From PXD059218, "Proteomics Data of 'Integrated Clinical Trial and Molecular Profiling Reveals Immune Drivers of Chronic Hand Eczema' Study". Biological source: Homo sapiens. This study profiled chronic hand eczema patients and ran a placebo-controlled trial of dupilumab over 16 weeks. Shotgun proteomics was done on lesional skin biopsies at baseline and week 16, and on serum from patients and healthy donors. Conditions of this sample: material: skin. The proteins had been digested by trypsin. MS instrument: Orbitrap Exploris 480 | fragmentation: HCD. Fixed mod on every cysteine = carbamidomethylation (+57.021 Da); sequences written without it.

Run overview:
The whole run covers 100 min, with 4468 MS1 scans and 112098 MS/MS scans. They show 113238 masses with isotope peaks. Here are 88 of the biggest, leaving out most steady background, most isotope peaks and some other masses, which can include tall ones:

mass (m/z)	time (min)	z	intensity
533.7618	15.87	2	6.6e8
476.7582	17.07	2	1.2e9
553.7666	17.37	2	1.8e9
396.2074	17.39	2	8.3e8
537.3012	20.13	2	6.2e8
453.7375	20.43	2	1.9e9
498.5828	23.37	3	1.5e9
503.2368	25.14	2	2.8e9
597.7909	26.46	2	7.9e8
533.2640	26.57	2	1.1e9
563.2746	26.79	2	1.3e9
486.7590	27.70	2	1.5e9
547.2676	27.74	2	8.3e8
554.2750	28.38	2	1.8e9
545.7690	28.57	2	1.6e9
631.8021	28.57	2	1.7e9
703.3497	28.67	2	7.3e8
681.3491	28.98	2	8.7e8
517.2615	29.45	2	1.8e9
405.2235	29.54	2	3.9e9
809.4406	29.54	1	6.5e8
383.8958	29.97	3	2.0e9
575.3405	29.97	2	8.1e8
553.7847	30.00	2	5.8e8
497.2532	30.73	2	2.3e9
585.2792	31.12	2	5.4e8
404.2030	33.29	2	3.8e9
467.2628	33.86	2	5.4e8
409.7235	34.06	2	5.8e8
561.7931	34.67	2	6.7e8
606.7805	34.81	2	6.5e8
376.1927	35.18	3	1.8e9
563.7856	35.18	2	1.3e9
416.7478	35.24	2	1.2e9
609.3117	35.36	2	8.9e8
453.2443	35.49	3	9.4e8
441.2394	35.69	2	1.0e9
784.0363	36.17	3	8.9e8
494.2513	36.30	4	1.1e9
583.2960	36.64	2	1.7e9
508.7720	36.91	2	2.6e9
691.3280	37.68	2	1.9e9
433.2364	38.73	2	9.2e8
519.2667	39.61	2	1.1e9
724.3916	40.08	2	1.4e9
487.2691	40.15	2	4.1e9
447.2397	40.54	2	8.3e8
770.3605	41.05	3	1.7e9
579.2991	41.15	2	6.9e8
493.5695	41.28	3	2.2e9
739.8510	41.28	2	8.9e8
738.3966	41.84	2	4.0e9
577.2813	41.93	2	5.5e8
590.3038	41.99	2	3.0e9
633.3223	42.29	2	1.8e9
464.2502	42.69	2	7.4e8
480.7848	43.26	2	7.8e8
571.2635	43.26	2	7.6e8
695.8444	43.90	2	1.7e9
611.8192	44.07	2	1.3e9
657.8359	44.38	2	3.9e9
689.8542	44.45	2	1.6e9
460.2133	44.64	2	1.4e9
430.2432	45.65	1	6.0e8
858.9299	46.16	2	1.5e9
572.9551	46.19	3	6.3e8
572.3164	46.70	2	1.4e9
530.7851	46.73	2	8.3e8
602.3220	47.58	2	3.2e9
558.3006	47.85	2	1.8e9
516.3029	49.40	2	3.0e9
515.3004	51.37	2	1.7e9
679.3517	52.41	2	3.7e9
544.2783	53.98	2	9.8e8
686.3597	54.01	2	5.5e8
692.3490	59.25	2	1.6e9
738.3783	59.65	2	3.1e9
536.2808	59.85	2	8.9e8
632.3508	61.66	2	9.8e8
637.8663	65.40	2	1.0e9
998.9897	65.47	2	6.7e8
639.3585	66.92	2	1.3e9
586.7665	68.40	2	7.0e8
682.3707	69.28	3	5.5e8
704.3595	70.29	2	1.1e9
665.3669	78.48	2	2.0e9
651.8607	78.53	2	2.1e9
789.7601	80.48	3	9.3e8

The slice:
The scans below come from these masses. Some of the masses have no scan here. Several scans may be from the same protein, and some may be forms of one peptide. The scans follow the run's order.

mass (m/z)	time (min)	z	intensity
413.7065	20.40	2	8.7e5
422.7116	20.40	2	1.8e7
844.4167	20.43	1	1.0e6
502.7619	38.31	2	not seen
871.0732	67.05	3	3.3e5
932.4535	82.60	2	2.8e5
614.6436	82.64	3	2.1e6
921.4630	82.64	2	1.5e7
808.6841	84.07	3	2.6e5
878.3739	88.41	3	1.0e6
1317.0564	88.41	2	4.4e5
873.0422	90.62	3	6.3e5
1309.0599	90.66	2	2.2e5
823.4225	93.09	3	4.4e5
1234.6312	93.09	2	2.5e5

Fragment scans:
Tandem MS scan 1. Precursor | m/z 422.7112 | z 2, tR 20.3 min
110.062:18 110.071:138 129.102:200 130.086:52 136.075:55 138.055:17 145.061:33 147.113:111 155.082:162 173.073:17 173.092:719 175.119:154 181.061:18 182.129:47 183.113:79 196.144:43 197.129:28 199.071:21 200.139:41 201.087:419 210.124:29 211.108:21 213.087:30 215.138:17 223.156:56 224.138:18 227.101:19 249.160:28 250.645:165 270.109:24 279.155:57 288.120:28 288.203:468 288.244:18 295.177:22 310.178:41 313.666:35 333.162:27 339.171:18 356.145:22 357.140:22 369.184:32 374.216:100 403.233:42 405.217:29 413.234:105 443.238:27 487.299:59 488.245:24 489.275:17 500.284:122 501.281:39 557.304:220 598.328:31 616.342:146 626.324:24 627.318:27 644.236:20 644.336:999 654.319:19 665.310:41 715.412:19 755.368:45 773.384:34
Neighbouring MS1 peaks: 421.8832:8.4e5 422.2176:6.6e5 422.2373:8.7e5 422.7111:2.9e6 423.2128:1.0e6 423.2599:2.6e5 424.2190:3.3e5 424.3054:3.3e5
Proposed sequence: AESGPDLR
Match confidence: 0.99
Runners-up: none
Source protein: Desmoplakin (DSP, P15924)
Matched peaks:
110.062 18 ?
110.071 138 ?
129.102 200 ?
130.086 52 ?
136.075 55 ?
138.055 17 ?
145.061 33 SG internal
147.113 111 ?
155.082 162 GP internal
173.073 17 ?
173.092 719 a2+
175.119 154 y1+
181.061 18 ?
182.129 47 ?
183.113 79 ?
196.144 43 ?
197.129 28 ?
199.071 21 ?
200.139 41 ?
201.087 419 b2+
210.124 29 ?
211.108 21 ?
213.087 30 PD internal
215.138 17 ?
223.156 56 ?
224.138 18 ?
227.101 19 ?
249.160 28 ?
250.645 165 y4++
270.109 24 b3-H2O+
279.155 57 y5++
288.120 28 b3+
288.203 468 y2+
288.244 18 ?
295.177 22 ?
310.178 41 ?
313.666 35 y6-H2O++
333.162 27 ?
339.171 18 ?
356.145 22 ?
357.140 22 SGPD internal
369.184 32 ?
374.216 100 ?
403.233 42 y3+
405.217 29 ?
413.234 105 ?
443.238 27 ?
487.299 59 ?
488.245 24 ?
489.275 17 ?
500.284 122 y4+
501.281 39 ?
557.304 220 y5+
598.328 31 ?
616.342 146 ?
626.324 24 y6-H2O+
627.318 27 ?
644.236 20 ?
644.336 999 y6+
654.319 19 ?
665.310 41 ?
715.412 19 ?
755.368 45 y7-H2O+
773.384 34 y7+

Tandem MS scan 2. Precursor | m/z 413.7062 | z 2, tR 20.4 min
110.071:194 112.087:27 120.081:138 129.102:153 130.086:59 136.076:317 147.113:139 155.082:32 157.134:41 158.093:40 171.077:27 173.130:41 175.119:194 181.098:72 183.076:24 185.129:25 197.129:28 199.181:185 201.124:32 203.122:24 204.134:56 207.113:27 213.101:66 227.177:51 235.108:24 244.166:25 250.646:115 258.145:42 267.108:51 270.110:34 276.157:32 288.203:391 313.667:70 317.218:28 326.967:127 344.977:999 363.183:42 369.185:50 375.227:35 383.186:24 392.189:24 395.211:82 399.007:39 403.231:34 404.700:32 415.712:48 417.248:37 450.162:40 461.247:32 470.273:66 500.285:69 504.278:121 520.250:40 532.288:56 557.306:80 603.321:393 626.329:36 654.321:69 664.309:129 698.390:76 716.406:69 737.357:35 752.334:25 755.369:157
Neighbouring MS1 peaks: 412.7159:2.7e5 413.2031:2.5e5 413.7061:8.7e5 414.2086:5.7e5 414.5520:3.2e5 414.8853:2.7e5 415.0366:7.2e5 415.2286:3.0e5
Against scan 1, the neutral mass is about 18.01 Da lighter. Recurring here: scan 1's y1+, y2+, y3+, y4+, y4++ and y5+. Moved by the same mass: that scan's b2+ to 183.076, b3+ to 270.110, y7+ to 755.369.
Proposed sequence: AE[Dehydrated]SGPDLR
Match confidence: 0.60
Runners-up: AES[Dehydrated]GPDLR [0.30]
Source protein: Desmoplakin (DSP, P15924)
Matched peaks, taking the likeliest candidate:
110.071 194 ?
112.087 27 imm(R-NH3)
120.081 138 ?
129.102 153 ?
130.086 59 ?
136.076 317 ?
147.113 139 ?
155.082 32 a2+
157.134 41 ?
158.093 40 y1-NH3+
171.077 27 ?
173.130 41 ?
175.119 194 y1+
181.098 72 ?
183.076 24 b2+
185.129 25 ?
197.129 28 ?
199.181 185 ?
201.124 32 ?
203.122 24 ?
204.134 56 ?
207.113 27 ?
213.101 66 ?
227.177 51 ?
235.108 24 ?
244.166 25 ?
250.646 115 y4++
258.145 42 ?
267.108 51 ?
270.110 34 b3+
276.157 32 ?
288.203 391 y2+
313.667 70 y6-H2O++
317.218 28 ?
326.967 127 ?
344.977 999 ?
363.183 42 ?
369.185 50 y7-H2O++
375.227 35 ?
383.186 24 ?
392.189 24 ?
395.211 82 ?
399.007 39 ?
403.231 34 y3+
404.700 32 prec-H2O++
415.712 48 ?
417.248 37 ?
450.162 40 ?
461.247 32 ?
470.273 66 ?
500.285 69 y4+
504.278 121 ?
520.250 40 ?
532.288 56 ?
557.306 80 y5+
603.321 393 ?
626.329 36 y6-H2O+
654.321 69 ?
664.309 129 ?
698.390 76 ?
716.406 69 ?
737.357 35 y7-H2O+
752.334 25 ?
755.369 157 y7+

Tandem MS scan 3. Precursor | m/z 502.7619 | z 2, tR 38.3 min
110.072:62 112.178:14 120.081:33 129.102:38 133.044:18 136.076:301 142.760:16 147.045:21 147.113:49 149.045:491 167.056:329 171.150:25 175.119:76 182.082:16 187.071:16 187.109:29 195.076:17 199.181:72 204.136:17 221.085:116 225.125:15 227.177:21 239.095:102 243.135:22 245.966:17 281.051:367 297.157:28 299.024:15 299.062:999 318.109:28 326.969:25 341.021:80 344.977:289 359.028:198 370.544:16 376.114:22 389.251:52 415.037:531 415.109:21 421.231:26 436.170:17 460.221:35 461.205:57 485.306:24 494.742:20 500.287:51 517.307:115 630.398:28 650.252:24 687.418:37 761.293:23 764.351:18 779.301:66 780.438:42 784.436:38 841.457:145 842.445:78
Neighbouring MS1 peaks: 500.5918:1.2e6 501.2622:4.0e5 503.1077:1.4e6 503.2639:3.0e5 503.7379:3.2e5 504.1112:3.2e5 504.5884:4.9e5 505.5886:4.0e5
Proposed sequence: YGD[Dehydrated]GIQLTR
Match confidence: 0.75
Runners-up: something unlisted [0.25]
Source protein: Desmoplakin (DSP, P15924), if the peptide is right
Matched peaks:
110.072 62 ?
112.178 14 ?
120.081 33 ?
129.102 38 ?
133.044 18 ?
136.076 301 imm(Y)
142.760 16 ?
147.045 21 ?
147.113 49 ?
149.045 491 ?
167.056 329 ?
171.150 25 ?
175.119 76 y1+
182.082 16 ?
187.071 16 ?
187.109 29 ?
195.076 17 ?
199.181 72 ?
204.136 17 ?
221.085 116 ?
225.125 15 ?
227.177 21 ?
239.095 102 ?
243.135 22 ?
245.966 17 ?
281.051 367 ?
297.157 28 ?
299.024 15 ?
299.062 999 ?
318.109 28 b3+
326.969 25 ?
341.021 80 ?
344.977 289 ?
359.028 198 ?
370.544 16 ?
376.114 22 ?
389.251 52 y3+
415.037 531 ?
415.109 21 ?
421.231 26 y8++
436.170 17 ?
460.221 35 ?
461.205 57 ?
485.306 24 ?
494.742 20 ?
500.287 51 y4-NH3+
517.307 115 y4+
630.398 28 y5+
650.252 24 ?
687.418 37 y6+
761.293 23 ?
764.351 18 ?
779.301 66 ?
780.438 42 ?
784.436 38 y7+
841.457 145 y8+
842.445 78 ?

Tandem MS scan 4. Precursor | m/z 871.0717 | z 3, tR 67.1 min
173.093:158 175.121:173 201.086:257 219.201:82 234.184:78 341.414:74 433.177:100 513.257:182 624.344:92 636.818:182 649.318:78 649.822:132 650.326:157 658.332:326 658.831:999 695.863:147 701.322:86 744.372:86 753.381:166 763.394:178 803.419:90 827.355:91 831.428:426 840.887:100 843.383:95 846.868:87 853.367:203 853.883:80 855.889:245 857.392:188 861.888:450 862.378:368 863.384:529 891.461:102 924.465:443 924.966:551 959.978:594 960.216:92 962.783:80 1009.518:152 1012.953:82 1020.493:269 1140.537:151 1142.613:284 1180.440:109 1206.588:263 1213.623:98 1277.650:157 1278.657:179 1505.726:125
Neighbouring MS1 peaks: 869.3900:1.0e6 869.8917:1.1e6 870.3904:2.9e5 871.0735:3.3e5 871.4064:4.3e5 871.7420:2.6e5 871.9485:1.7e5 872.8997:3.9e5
Proposed sequence: AEMDM[Oxidation]VAWGVDLASVEQHINSHR
Match confidence: 0.80
Runners-up: AEM[Oxidation]DMVAWGVDLASVEQHINSHR [0.20]
Source protein: Desmoplakin (DSP, P15924)
Matched peaks, taking the likeliest candidate:
173.093 158 a2+
175.121 173 y1+
201.086 257 b2+
219.201 82 ?
234.184 78 ?
341.414 74 ?
433.177 100 DM[Oxidation]VA internal
513.257 182 y4+
624.344 92 ?
636.818 182 ?
649.318 78 ?
649.822 132 ?
650.326 157 ?
658.332 326 ?
658.831 999 ?
695.863 147 y12++
701.322 86 ?
744.372 86 y13-H2O++
753.381 166 y13++
763.394 178 y6+
803.419 90 ?
827.355 91 ?
831.428 426 y15++
840.887 100 ?
843.383 95 ?
846.868 87 ?
853.367 203 ?
853.883 80 ?
855.889 245 ?
857.392 188 ?
861.888 450 ?
862.378 368 ?
863.384 529 ?
891.461 102 y7+
924.465 443 y16++
924.966 551 y16++ 13C
959.978 594 y17++
960.216 92 ?
962.783 80 ?
1009.518 152 y18++
1012.953 82 ?
1020.493 269 y8+
1140.537 151 y20++
1142.613 284 ?
1180.440 109 ?
1206.588 263 y10+
1213.623 98 ?
1277.650 157 y11+
1278.657 179 y11+ 13C
1505.726 125 y13+

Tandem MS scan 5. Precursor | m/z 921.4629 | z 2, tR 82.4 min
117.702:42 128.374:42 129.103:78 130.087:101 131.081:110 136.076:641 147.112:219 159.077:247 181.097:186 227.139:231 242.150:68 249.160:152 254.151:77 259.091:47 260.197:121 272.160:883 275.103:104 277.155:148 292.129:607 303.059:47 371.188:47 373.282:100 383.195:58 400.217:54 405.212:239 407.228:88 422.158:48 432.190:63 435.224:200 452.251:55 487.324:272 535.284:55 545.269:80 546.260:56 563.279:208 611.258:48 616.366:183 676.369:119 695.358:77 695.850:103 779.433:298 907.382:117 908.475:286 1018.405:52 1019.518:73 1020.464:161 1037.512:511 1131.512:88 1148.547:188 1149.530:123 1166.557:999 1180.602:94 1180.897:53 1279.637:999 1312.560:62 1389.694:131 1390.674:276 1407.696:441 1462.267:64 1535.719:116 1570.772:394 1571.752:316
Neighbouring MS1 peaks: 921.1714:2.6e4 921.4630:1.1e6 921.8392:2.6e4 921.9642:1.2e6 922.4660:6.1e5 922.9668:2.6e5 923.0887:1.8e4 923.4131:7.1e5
Proposed sequence: SAIYQLEEEYENLLK
Match confidence: 0.99
Runners-up: none
Source protein: Desmoplakin (DSP, P15924)
Matched peaks:
117.702 42 ?
128.374 42 ?
129.103 78 y1-H2O+
130.087 101 y1-NH3+
131.081 110 a2+
136.076 641 imm(Y)
147.112 219 y1+
159.077 247 b2+
181.097 186 ?
227.139 231 ?
242.150 68 QL internal
249.160 152 IY-CO internal
254.151 77 b3-H2O+
259.091 47 EE internal
260.197 121 y2+
272.160 883 b3+
275.103 104 ?
277.155 148 IY internal
292.129 607 YQ internal
303.059 47 ?
371.188 47 ?
373.282 100 y3+
383.195 58 ?
400.217 54 ?
405.212 239 IYQ internal
407.228 88 a4+
422.158 48 EEY internal
432.190 63 ?
435.224 200 b4+
452.251 55 ?
487.324 272 y4+
535.284 55 a5+
545.269 80 b5-H2O+
546.260 56 b5-NH3+
563.279 208 b5+
611.258 48 ?
616.366 183 y5+
676.369 119 b6+
695.358 77 y11-H2O++
695.850 103 y11-NH3++
779.433 298 y6+
907.382 117 ?
908.475 286 y7+
1018.405 52 ?
1019.518 73 y8-H2O+
1020.464 161 ?
1037.512 511 y8+
1131.512 88 ?
1148.547 188 y9-H2O+
1149.530 123 y9-NH3+
1166.557 999 y9+
1180.602 94 ?
1180.897 53 ?
1279.637 999 y10+
1312.560 62 ?
1389.694 131 y11-H2O+
1390.674 276 y11-NH3+
1407.696 441 y11+
1462.267 64 ?
1535.719 116 ?
1570.772 394 y12+
1571.752 316 ?

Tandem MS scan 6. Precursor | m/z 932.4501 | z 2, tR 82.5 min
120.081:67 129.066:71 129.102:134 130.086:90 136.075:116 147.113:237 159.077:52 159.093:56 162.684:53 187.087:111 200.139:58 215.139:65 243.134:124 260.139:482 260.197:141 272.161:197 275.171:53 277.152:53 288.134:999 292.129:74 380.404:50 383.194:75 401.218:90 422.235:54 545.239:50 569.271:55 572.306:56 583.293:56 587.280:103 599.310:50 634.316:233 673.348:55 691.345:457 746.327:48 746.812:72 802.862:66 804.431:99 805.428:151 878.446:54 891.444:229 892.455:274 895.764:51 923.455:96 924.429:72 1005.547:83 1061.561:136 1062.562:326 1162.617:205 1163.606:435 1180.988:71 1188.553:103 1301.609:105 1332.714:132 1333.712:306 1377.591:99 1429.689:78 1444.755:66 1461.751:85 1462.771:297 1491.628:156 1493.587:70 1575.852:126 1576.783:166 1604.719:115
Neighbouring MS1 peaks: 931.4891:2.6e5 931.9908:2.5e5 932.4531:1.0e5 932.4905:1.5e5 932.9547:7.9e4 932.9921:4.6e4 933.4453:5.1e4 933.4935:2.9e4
Relative to scan 5, the neutral mass is about 21.97 Da heavier. The peaks in common include scan 5's b2+, b3+, y1+ and y2+. Shifted by that mass: that scan's y9+ to 1188.553, y10+ to 1301.609, y11+ to 1429.689.
Proposed sequence: SAIYQLEEEYENLLK + a sodium ion in place of a proton (+21.982 Da) (site open)
Match confidence: 0.90
Runners-up: none
Source protein: Desmoplakin (DSP, P15924)
Matched peaks:
120.081 67 ?
129.066 71 ?
129.102 134 y1-H2O+
130.086 90 y1-NH3+
136.075 116 imm(Y)
147.113 237 y1+
159.077 52 b2+
159.093 56 ?
162.684 53 ?
187.087 111 ?
200.139 58 ?
215.139 65 ?
243.134 124 ?
260.139 482 ?
260.197 141 y2+
272.161 197 b3+
275.171 53 ?
277.152 53 ?
288.134 999 ?
292.129 74 ?
380.404 50 ?
383.194 75 ?
401.218 90 ?
422.235 54 ?
545.239 50 ?
569.271 55 ?
572.306 56 ?
583.293 56 ?
587.280 103 ?
599.310 50 ?
634.316 233 ?
673.348 55 ?
691.345 457 ?
746.327 48 ?
746.812 72 ?
802.862 66 ?
804.431 99 ?
805.428 151 ?
878.446 54 ?
891.444 229 y7-NH3+
892.455 274 ?
895.764 51 ?
923.455 96 prec-H2O++
924.429 72 ?
1005.547 83 ?
1061.561 136 ?
1062.562 326 ?
1162.617 205 ?
1163.606 435 ?
1180.988 71 ?
1188.553 103 y9+
1301.609 105 y10+
1332.714 132 ?
1333.712 306 ?
1377.591 99 b11+
1429.689 78 y11+
1444.755 66 ?
1461.751 85 ?
1462.771 297 ?
1491.628 156 b12+
1493.587 70 ?
1575.852 126 ?
1576.783 166 ?
1604.719 115 b13+

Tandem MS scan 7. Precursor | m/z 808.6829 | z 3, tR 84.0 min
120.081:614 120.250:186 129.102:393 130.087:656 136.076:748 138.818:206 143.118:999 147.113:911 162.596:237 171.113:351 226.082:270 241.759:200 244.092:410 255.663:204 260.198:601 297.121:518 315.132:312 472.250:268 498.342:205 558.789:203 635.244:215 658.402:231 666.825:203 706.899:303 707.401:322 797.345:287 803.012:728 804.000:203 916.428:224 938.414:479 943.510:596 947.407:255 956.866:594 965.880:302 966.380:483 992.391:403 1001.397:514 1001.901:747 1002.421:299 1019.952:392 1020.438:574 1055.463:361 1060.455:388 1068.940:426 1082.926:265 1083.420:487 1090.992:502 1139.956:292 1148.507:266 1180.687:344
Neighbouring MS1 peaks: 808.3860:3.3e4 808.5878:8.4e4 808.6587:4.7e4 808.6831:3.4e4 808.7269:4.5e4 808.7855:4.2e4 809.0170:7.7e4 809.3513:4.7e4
Proposed sequence: ENAAYFQFFEEAQSTEAYLK with a calcium ion in place of two protons (+37.947 Da) (unlocalised)
Match confidence: 0.40
Runners-up: something unlisted [0.60]
Source protein: Desmoplakin (DSP, P15924), if the peptide is right
Matched peaks:
120.081 614 imm(F)
120.250 186 ?
129.102 393 y1-H2O+
130.087 656 y1-NH3+
136.076 748 imm(Y)
138.818 206 ?
143.118 999 ?
147.113 911 y1+
162.596 237 ?
171.113 351 ?
226.082 270 b2-H2O+
241.759 200 ?
244.092 410 b2+
255.663 204 ?
260.198 601 y2+
297.121 518 b3-H2O+
315.132 312 b3+
472.250 268 ?
498.342 205 ?
558.789 203 ?
635.244 215 ?
658.402 231 ?
666.825 203 ?
706.899 303 ?
707.401 322 ?
797.345 287 ?
803.012 728 prec-NH3+++
804.000 203 ?
916.428 224 ?
938.414 479 y15++
943.510 596 ?
947.407 255 ?
956.866 594 ?
965.880 302 ?
966.380 483 ?
992.391 403 ?
1001.397 514 ?
1001.901 747 ?
1002.421 299 ?
1019.952 392 y16++
1020.438 574 ?
1055.463 361 y17++
1060.455 388 ?
1068.940 426 ?
1082.926 265 ?
1083.420 487 ?
1090.992 502 y18++
1139.956 292 ?
1148.507 266 ?
1180.687 344 ?

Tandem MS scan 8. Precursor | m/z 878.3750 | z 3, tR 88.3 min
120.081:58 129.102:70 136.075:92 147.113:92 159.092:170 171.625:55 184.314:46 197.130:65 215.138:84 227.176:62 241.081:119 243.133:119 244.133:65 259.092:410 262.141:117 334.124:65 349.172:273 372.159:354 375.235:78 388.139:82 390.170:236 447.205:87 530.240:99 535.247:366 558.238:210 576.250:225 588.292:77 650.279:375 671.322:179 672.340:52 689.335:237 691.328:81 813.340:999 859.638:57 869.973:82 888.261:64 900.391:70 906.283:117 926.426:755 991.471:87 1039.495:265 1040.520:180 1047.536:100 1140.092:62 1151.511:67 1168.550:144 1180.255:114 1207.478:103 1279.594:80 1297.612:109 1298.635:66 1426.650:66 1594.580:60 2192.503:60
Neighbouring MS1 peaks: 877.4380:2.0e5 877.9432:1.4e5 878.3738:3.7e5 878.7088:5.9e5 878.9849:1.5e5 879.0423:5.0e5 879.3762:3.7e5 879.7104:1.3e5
Proposed sequence: EIM[Oxidation]WINDCEEEELLYDWSDK
Match confidence: 0.99
Runners-up: none
Source protein: Desmoplakin (DSP, P15924)
Matched peaks:
120.081 58 ?
129.102 70 y1-H2O+
136.075 92 imm(Y)
147.113 92 y1+
159.092 170 imm(W)
171.625 55 ?
184.314 46 ?
197.130 65 ?
215.138 84 a2+
227.176 62 LL internal
241.081 119 EE-H2O internal
243.133 119 b2+
244.133 65 y2-H2O+
259.092 410 EE internal
262.141 117 y2+
334.124 65 M[Oxidation]W internal
349.172 273 y3+
372.159 354 b3-H2O+
375.235 78 ?
388.139 82 EEE internal
390.170 236 b3+
447.205 87 IM[Oxidation]W internal
530.240 99 ?
535.247 366 y4+
558.238 210 b4-H2O+
576.250 225 b4+
588.292 77 ?
650.279 375 y5+
671.322 179 b5-H2O+
672.340 52 ?
689.335 237 b5+
691.328 81 ?
813.340 999 y6+
859.638 57 ?
869.973 82 ?
888.261 64 ?
900.391 70 b7-H2O+
906.283 117 ?
926.426 755 y7+
991.471 87 ?
1039.495 265 y8+
1040.520 180 ?
1047.536 100 ?
1140.092 62 ?
1151.511 67 y9-NH3+
1168.550 144 y9+
1180.255 114 ?
1207.478 103 b9+
1279.594 80 y10-H2O+
1297.612 109 y10+
1298.635 66 ?
1426.650 66 y11+
1594.580 60 b12+
2192.503 60 ?

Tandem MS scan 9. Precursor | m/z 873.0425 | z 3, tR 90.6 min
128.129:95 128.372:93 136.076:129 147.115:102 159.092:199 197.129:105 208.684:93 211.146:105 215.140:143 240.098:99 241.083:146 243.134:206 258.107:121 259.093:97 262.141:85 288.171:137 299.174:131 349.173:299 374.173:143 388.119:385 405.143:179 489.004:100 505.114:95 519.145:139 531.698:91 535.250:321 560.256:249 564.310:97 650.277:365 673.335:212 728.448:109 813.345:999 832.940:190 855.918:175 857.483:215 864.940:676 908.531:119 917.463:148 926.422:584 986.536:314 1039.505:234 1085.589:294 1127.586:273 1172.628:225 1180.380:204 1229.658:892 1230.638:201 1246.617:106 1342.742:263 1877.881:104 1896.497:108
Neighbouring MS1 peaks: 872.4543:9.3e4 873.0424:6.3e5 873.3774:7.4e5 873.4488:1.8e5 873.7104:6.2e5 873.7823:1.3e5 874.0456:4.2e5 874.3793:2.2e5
Against scan 8, this peptide measures about 16.00 Da lighter. Recurring here: that scan's y1+, y2+, y3+, y4+, y5+, y6+, y7+ and y8+. Shifted by that mass: that scan's b3+ to 374.173, b4+ to 560.256, b5+ to 673.335.
Proposed sequence: EIMWINDCEEEELLYDWSDK
Match confidence: 0.99
Runners-up: none
Source protein: Desmoplakin (DSP, P15924)
Matched peaks:
128.129 95 ?
128.372 93 ?
136.076 129 imm(Y)
147.115 102 y1+
159.092 199 imm(W)
197.129 105 ?
208.684 93 ?
211.146 105 ?
215.140 143 a2+
240.098 99 ?
241.083 146 ?
243.134 206 b2+
258.107 121 ?
259.093 97 ?
262.141 85 y2+
288.171 137 ?
299.174 131 ?
349.173 299 y3+
374.173 143 b3+
388.119 385 ?
405.143 179 ?
489.004 100 ?
505.114 95 ?
519.145 139 ?
531.698 91 ?
535.250 321 y4+
560.256 249 b4+
564.310 97 ?
650.277 365 y5+
673.335 212 b5+
728.448 109 ?
813.345 999 y6+
832.940 190 ?
855.918 175 ?
857.483 215 ?
864.940 676 ?
908.531 119 ?
917.463 148 ?
926.422 584 y7+
986.536 314 ?
1039.505 234 y8+
1085.589 294 ?
1127.586 273 ?
1172.628 225 ?
1180.380 204 ?
1229.658 892 ?
1230.638 201 ?
1246.617 106 ?
1342.742 263 ?
1877.881 104 ?
1896.497 108 ?

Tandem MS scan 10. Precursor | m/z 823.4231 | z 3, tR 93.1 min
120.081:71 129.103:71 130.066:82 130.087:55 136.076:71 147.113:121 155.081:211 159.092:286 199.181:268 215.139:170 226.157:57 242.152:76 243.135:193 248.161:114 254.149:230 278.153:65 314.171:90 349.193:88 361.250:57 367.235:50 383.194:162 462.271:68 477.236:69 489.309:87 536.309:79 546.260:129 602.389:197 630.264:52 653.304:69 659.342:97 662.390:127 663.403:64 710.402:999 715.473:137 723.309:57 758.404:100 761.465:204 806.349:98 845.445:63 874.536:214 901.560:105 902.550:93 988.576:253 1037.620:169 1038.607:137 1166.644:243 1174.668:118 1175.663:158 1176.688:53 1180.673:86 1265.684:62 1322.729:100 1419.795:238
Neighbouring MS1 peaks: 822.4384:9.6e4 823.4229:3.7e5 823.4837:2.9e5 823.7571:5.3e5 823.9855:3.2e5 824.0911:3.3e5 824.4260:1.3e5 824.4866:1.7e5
Proposed sequence: IEAYMDTLQTQWSWILQITK
Match confidence: 0.99
Runners-up: none
Source protein: Desmoplakin (DSP, P15924)
Matched peaks:
120.081 71 ?
129.103 71 y1-H2O+
130.066 82 ?
130.087 55 y1-NH3+
136.076 71 imm(Y)
147.113 121 y1+
155.081 211 ?
159.092 286 imm(W)
199.181 268 ?
215.139 170 a2+
226.157 57 ?
242.152 76 ?
243.135 193 b2+
248.161 114 y2+
254.149 230 ?
278.153 65 ?
314.171 90 b3+
349.193 88 ?
361.250 57 y3+
367.235 50 ?
383.194 162 ?
462.271 68 ?
477.236 69 b4+
489.309 87 y4+
536.309 79 ?
546.260 129 ?
602.389 197 y5+
630.264 52 ?
653.304 69 ?
659.342 97 ?
662.390 127 ?
663.403 64 ?
710.402 999 ?
715.473 137 y6+
723.309 57 b6+
758.404 100 ?
761.465 204 ?
806.349 98 b7-H2O+
845.445 63 ?
874.536 214 ?
901.560 105 y7+
902.550 93 ?
988.576 253 y8+
1037.620 169 ?
1038.607 137 ?
1166.644 243 ?
1174.668 118 y9+
1175.663 158 y9+ 13C
1176.688 53 ?
1180.673 86 ?
1265.684 62 ?
1322.729 100 ?
1419.795 238 ?
Probably mixed in: LIPGVEYLVSIIAMK [z=2] - y2+ 278.153, y3+ 349.193, y6+ 662.390, y7+ 761.465, y13+ 1419.795

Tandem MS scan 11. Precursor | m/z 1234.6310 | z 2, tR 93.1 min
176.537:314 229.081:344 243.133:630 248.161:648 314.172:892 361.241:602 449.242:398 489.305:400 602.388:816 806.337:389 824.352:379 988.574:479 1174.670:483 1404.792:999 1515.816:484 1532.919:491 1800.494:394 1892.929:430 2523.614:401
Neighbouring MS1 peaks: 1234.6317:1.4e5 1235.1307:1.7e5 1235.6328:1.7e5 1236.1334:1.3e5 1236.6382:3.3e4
The same neutral mass as scan 10, in a different charge state and at about the same time. Recurring here: scan 10's b2+, b3+, y2+, y3+, y4+, y5+, y8+ and y9+.
Proposed sequence: IEAYMDTLQTQWSWILQITK
Match confidence: 0.90
Runners-up: none
Source protein: Desmoplakin (DSP, P15924)
Matched peaks:
176.537 314 ?
229.081 344 ?
243.133 630 b2+
248.161 648 y2+
314.172 892 b3+
361.241 602 y3+
449.242 398 ?
489.305 400 y4+
602.388 816 y5+
806.337 389 b7-H2O+
824.352 379 b7+
988.574 479 y8+
1174.670 483 y9+
1404.792 999 ?
1515.816 484 ?
1532.919 491 ?
1800.494 394 ?
1892.929 430 ?
2523.614 401 ?

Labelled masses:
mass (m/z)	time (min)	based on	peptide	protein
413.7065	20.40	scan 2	AE[Dehydrated]SGPDLR (site uncertain)	DSP
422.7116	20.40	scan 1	AESGPDLR	DSP
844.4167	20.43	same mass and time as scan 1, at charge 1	AESGPDLR	DSP
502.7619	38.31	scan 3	YGD[Dehydrated]GIQLTR (uncertain)	DSP, if the peptide is right
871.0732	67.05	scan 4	AEMDM[Oxidation]VAWGVDLASVEQHINSHR (site uncertain)	DSP
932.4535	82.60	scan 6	SAIYQLEEEYENLLK, carrying a sodium ion in place of a proton (+21.982 Da) at an undetermined site	DSP
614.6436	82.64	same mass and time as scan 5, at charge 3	SAIYQLEEEYENLLK	DSP
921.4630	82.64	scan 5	SAIYQLEEEYENLLK	DSP
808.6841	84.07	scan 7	ENAAYFQFFEEAQSTEAYLK plus a calcium ion in place of two protons (+37.947 Da), site not determined (only a guess)	DSP, if the peptide is right
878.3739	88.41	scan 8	EIM[Oxidation]WINDCEEEELLYDWSDK	DSP
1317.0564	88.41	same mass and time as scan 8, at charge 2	EIM[Oxidation]WINDCEEEELLYDWSDK	DSP
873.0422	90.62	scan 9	EIMWINDCEEEELLYDWSDK	DSP
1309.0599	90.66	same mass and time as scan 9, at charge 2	EIMWINDCEEEELLYDWSDK	DSP
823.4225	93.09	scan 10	IEAYMDTLQTQWSWILQITK	DSP
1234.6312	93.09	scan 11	IEAYMDTLQTQWSWILQITK	DSP

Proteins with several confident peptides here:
- Scans 1, 2, 4, 5, 6, 8, 9, 10 and 11: 5 peptides of Desmoplakin (DSP, P15924). These scans cover residues 20-27, 200-222, 246-260, 282-301 and 347-366 of its 2871 residues. Scans 3 and 7 may belong here too.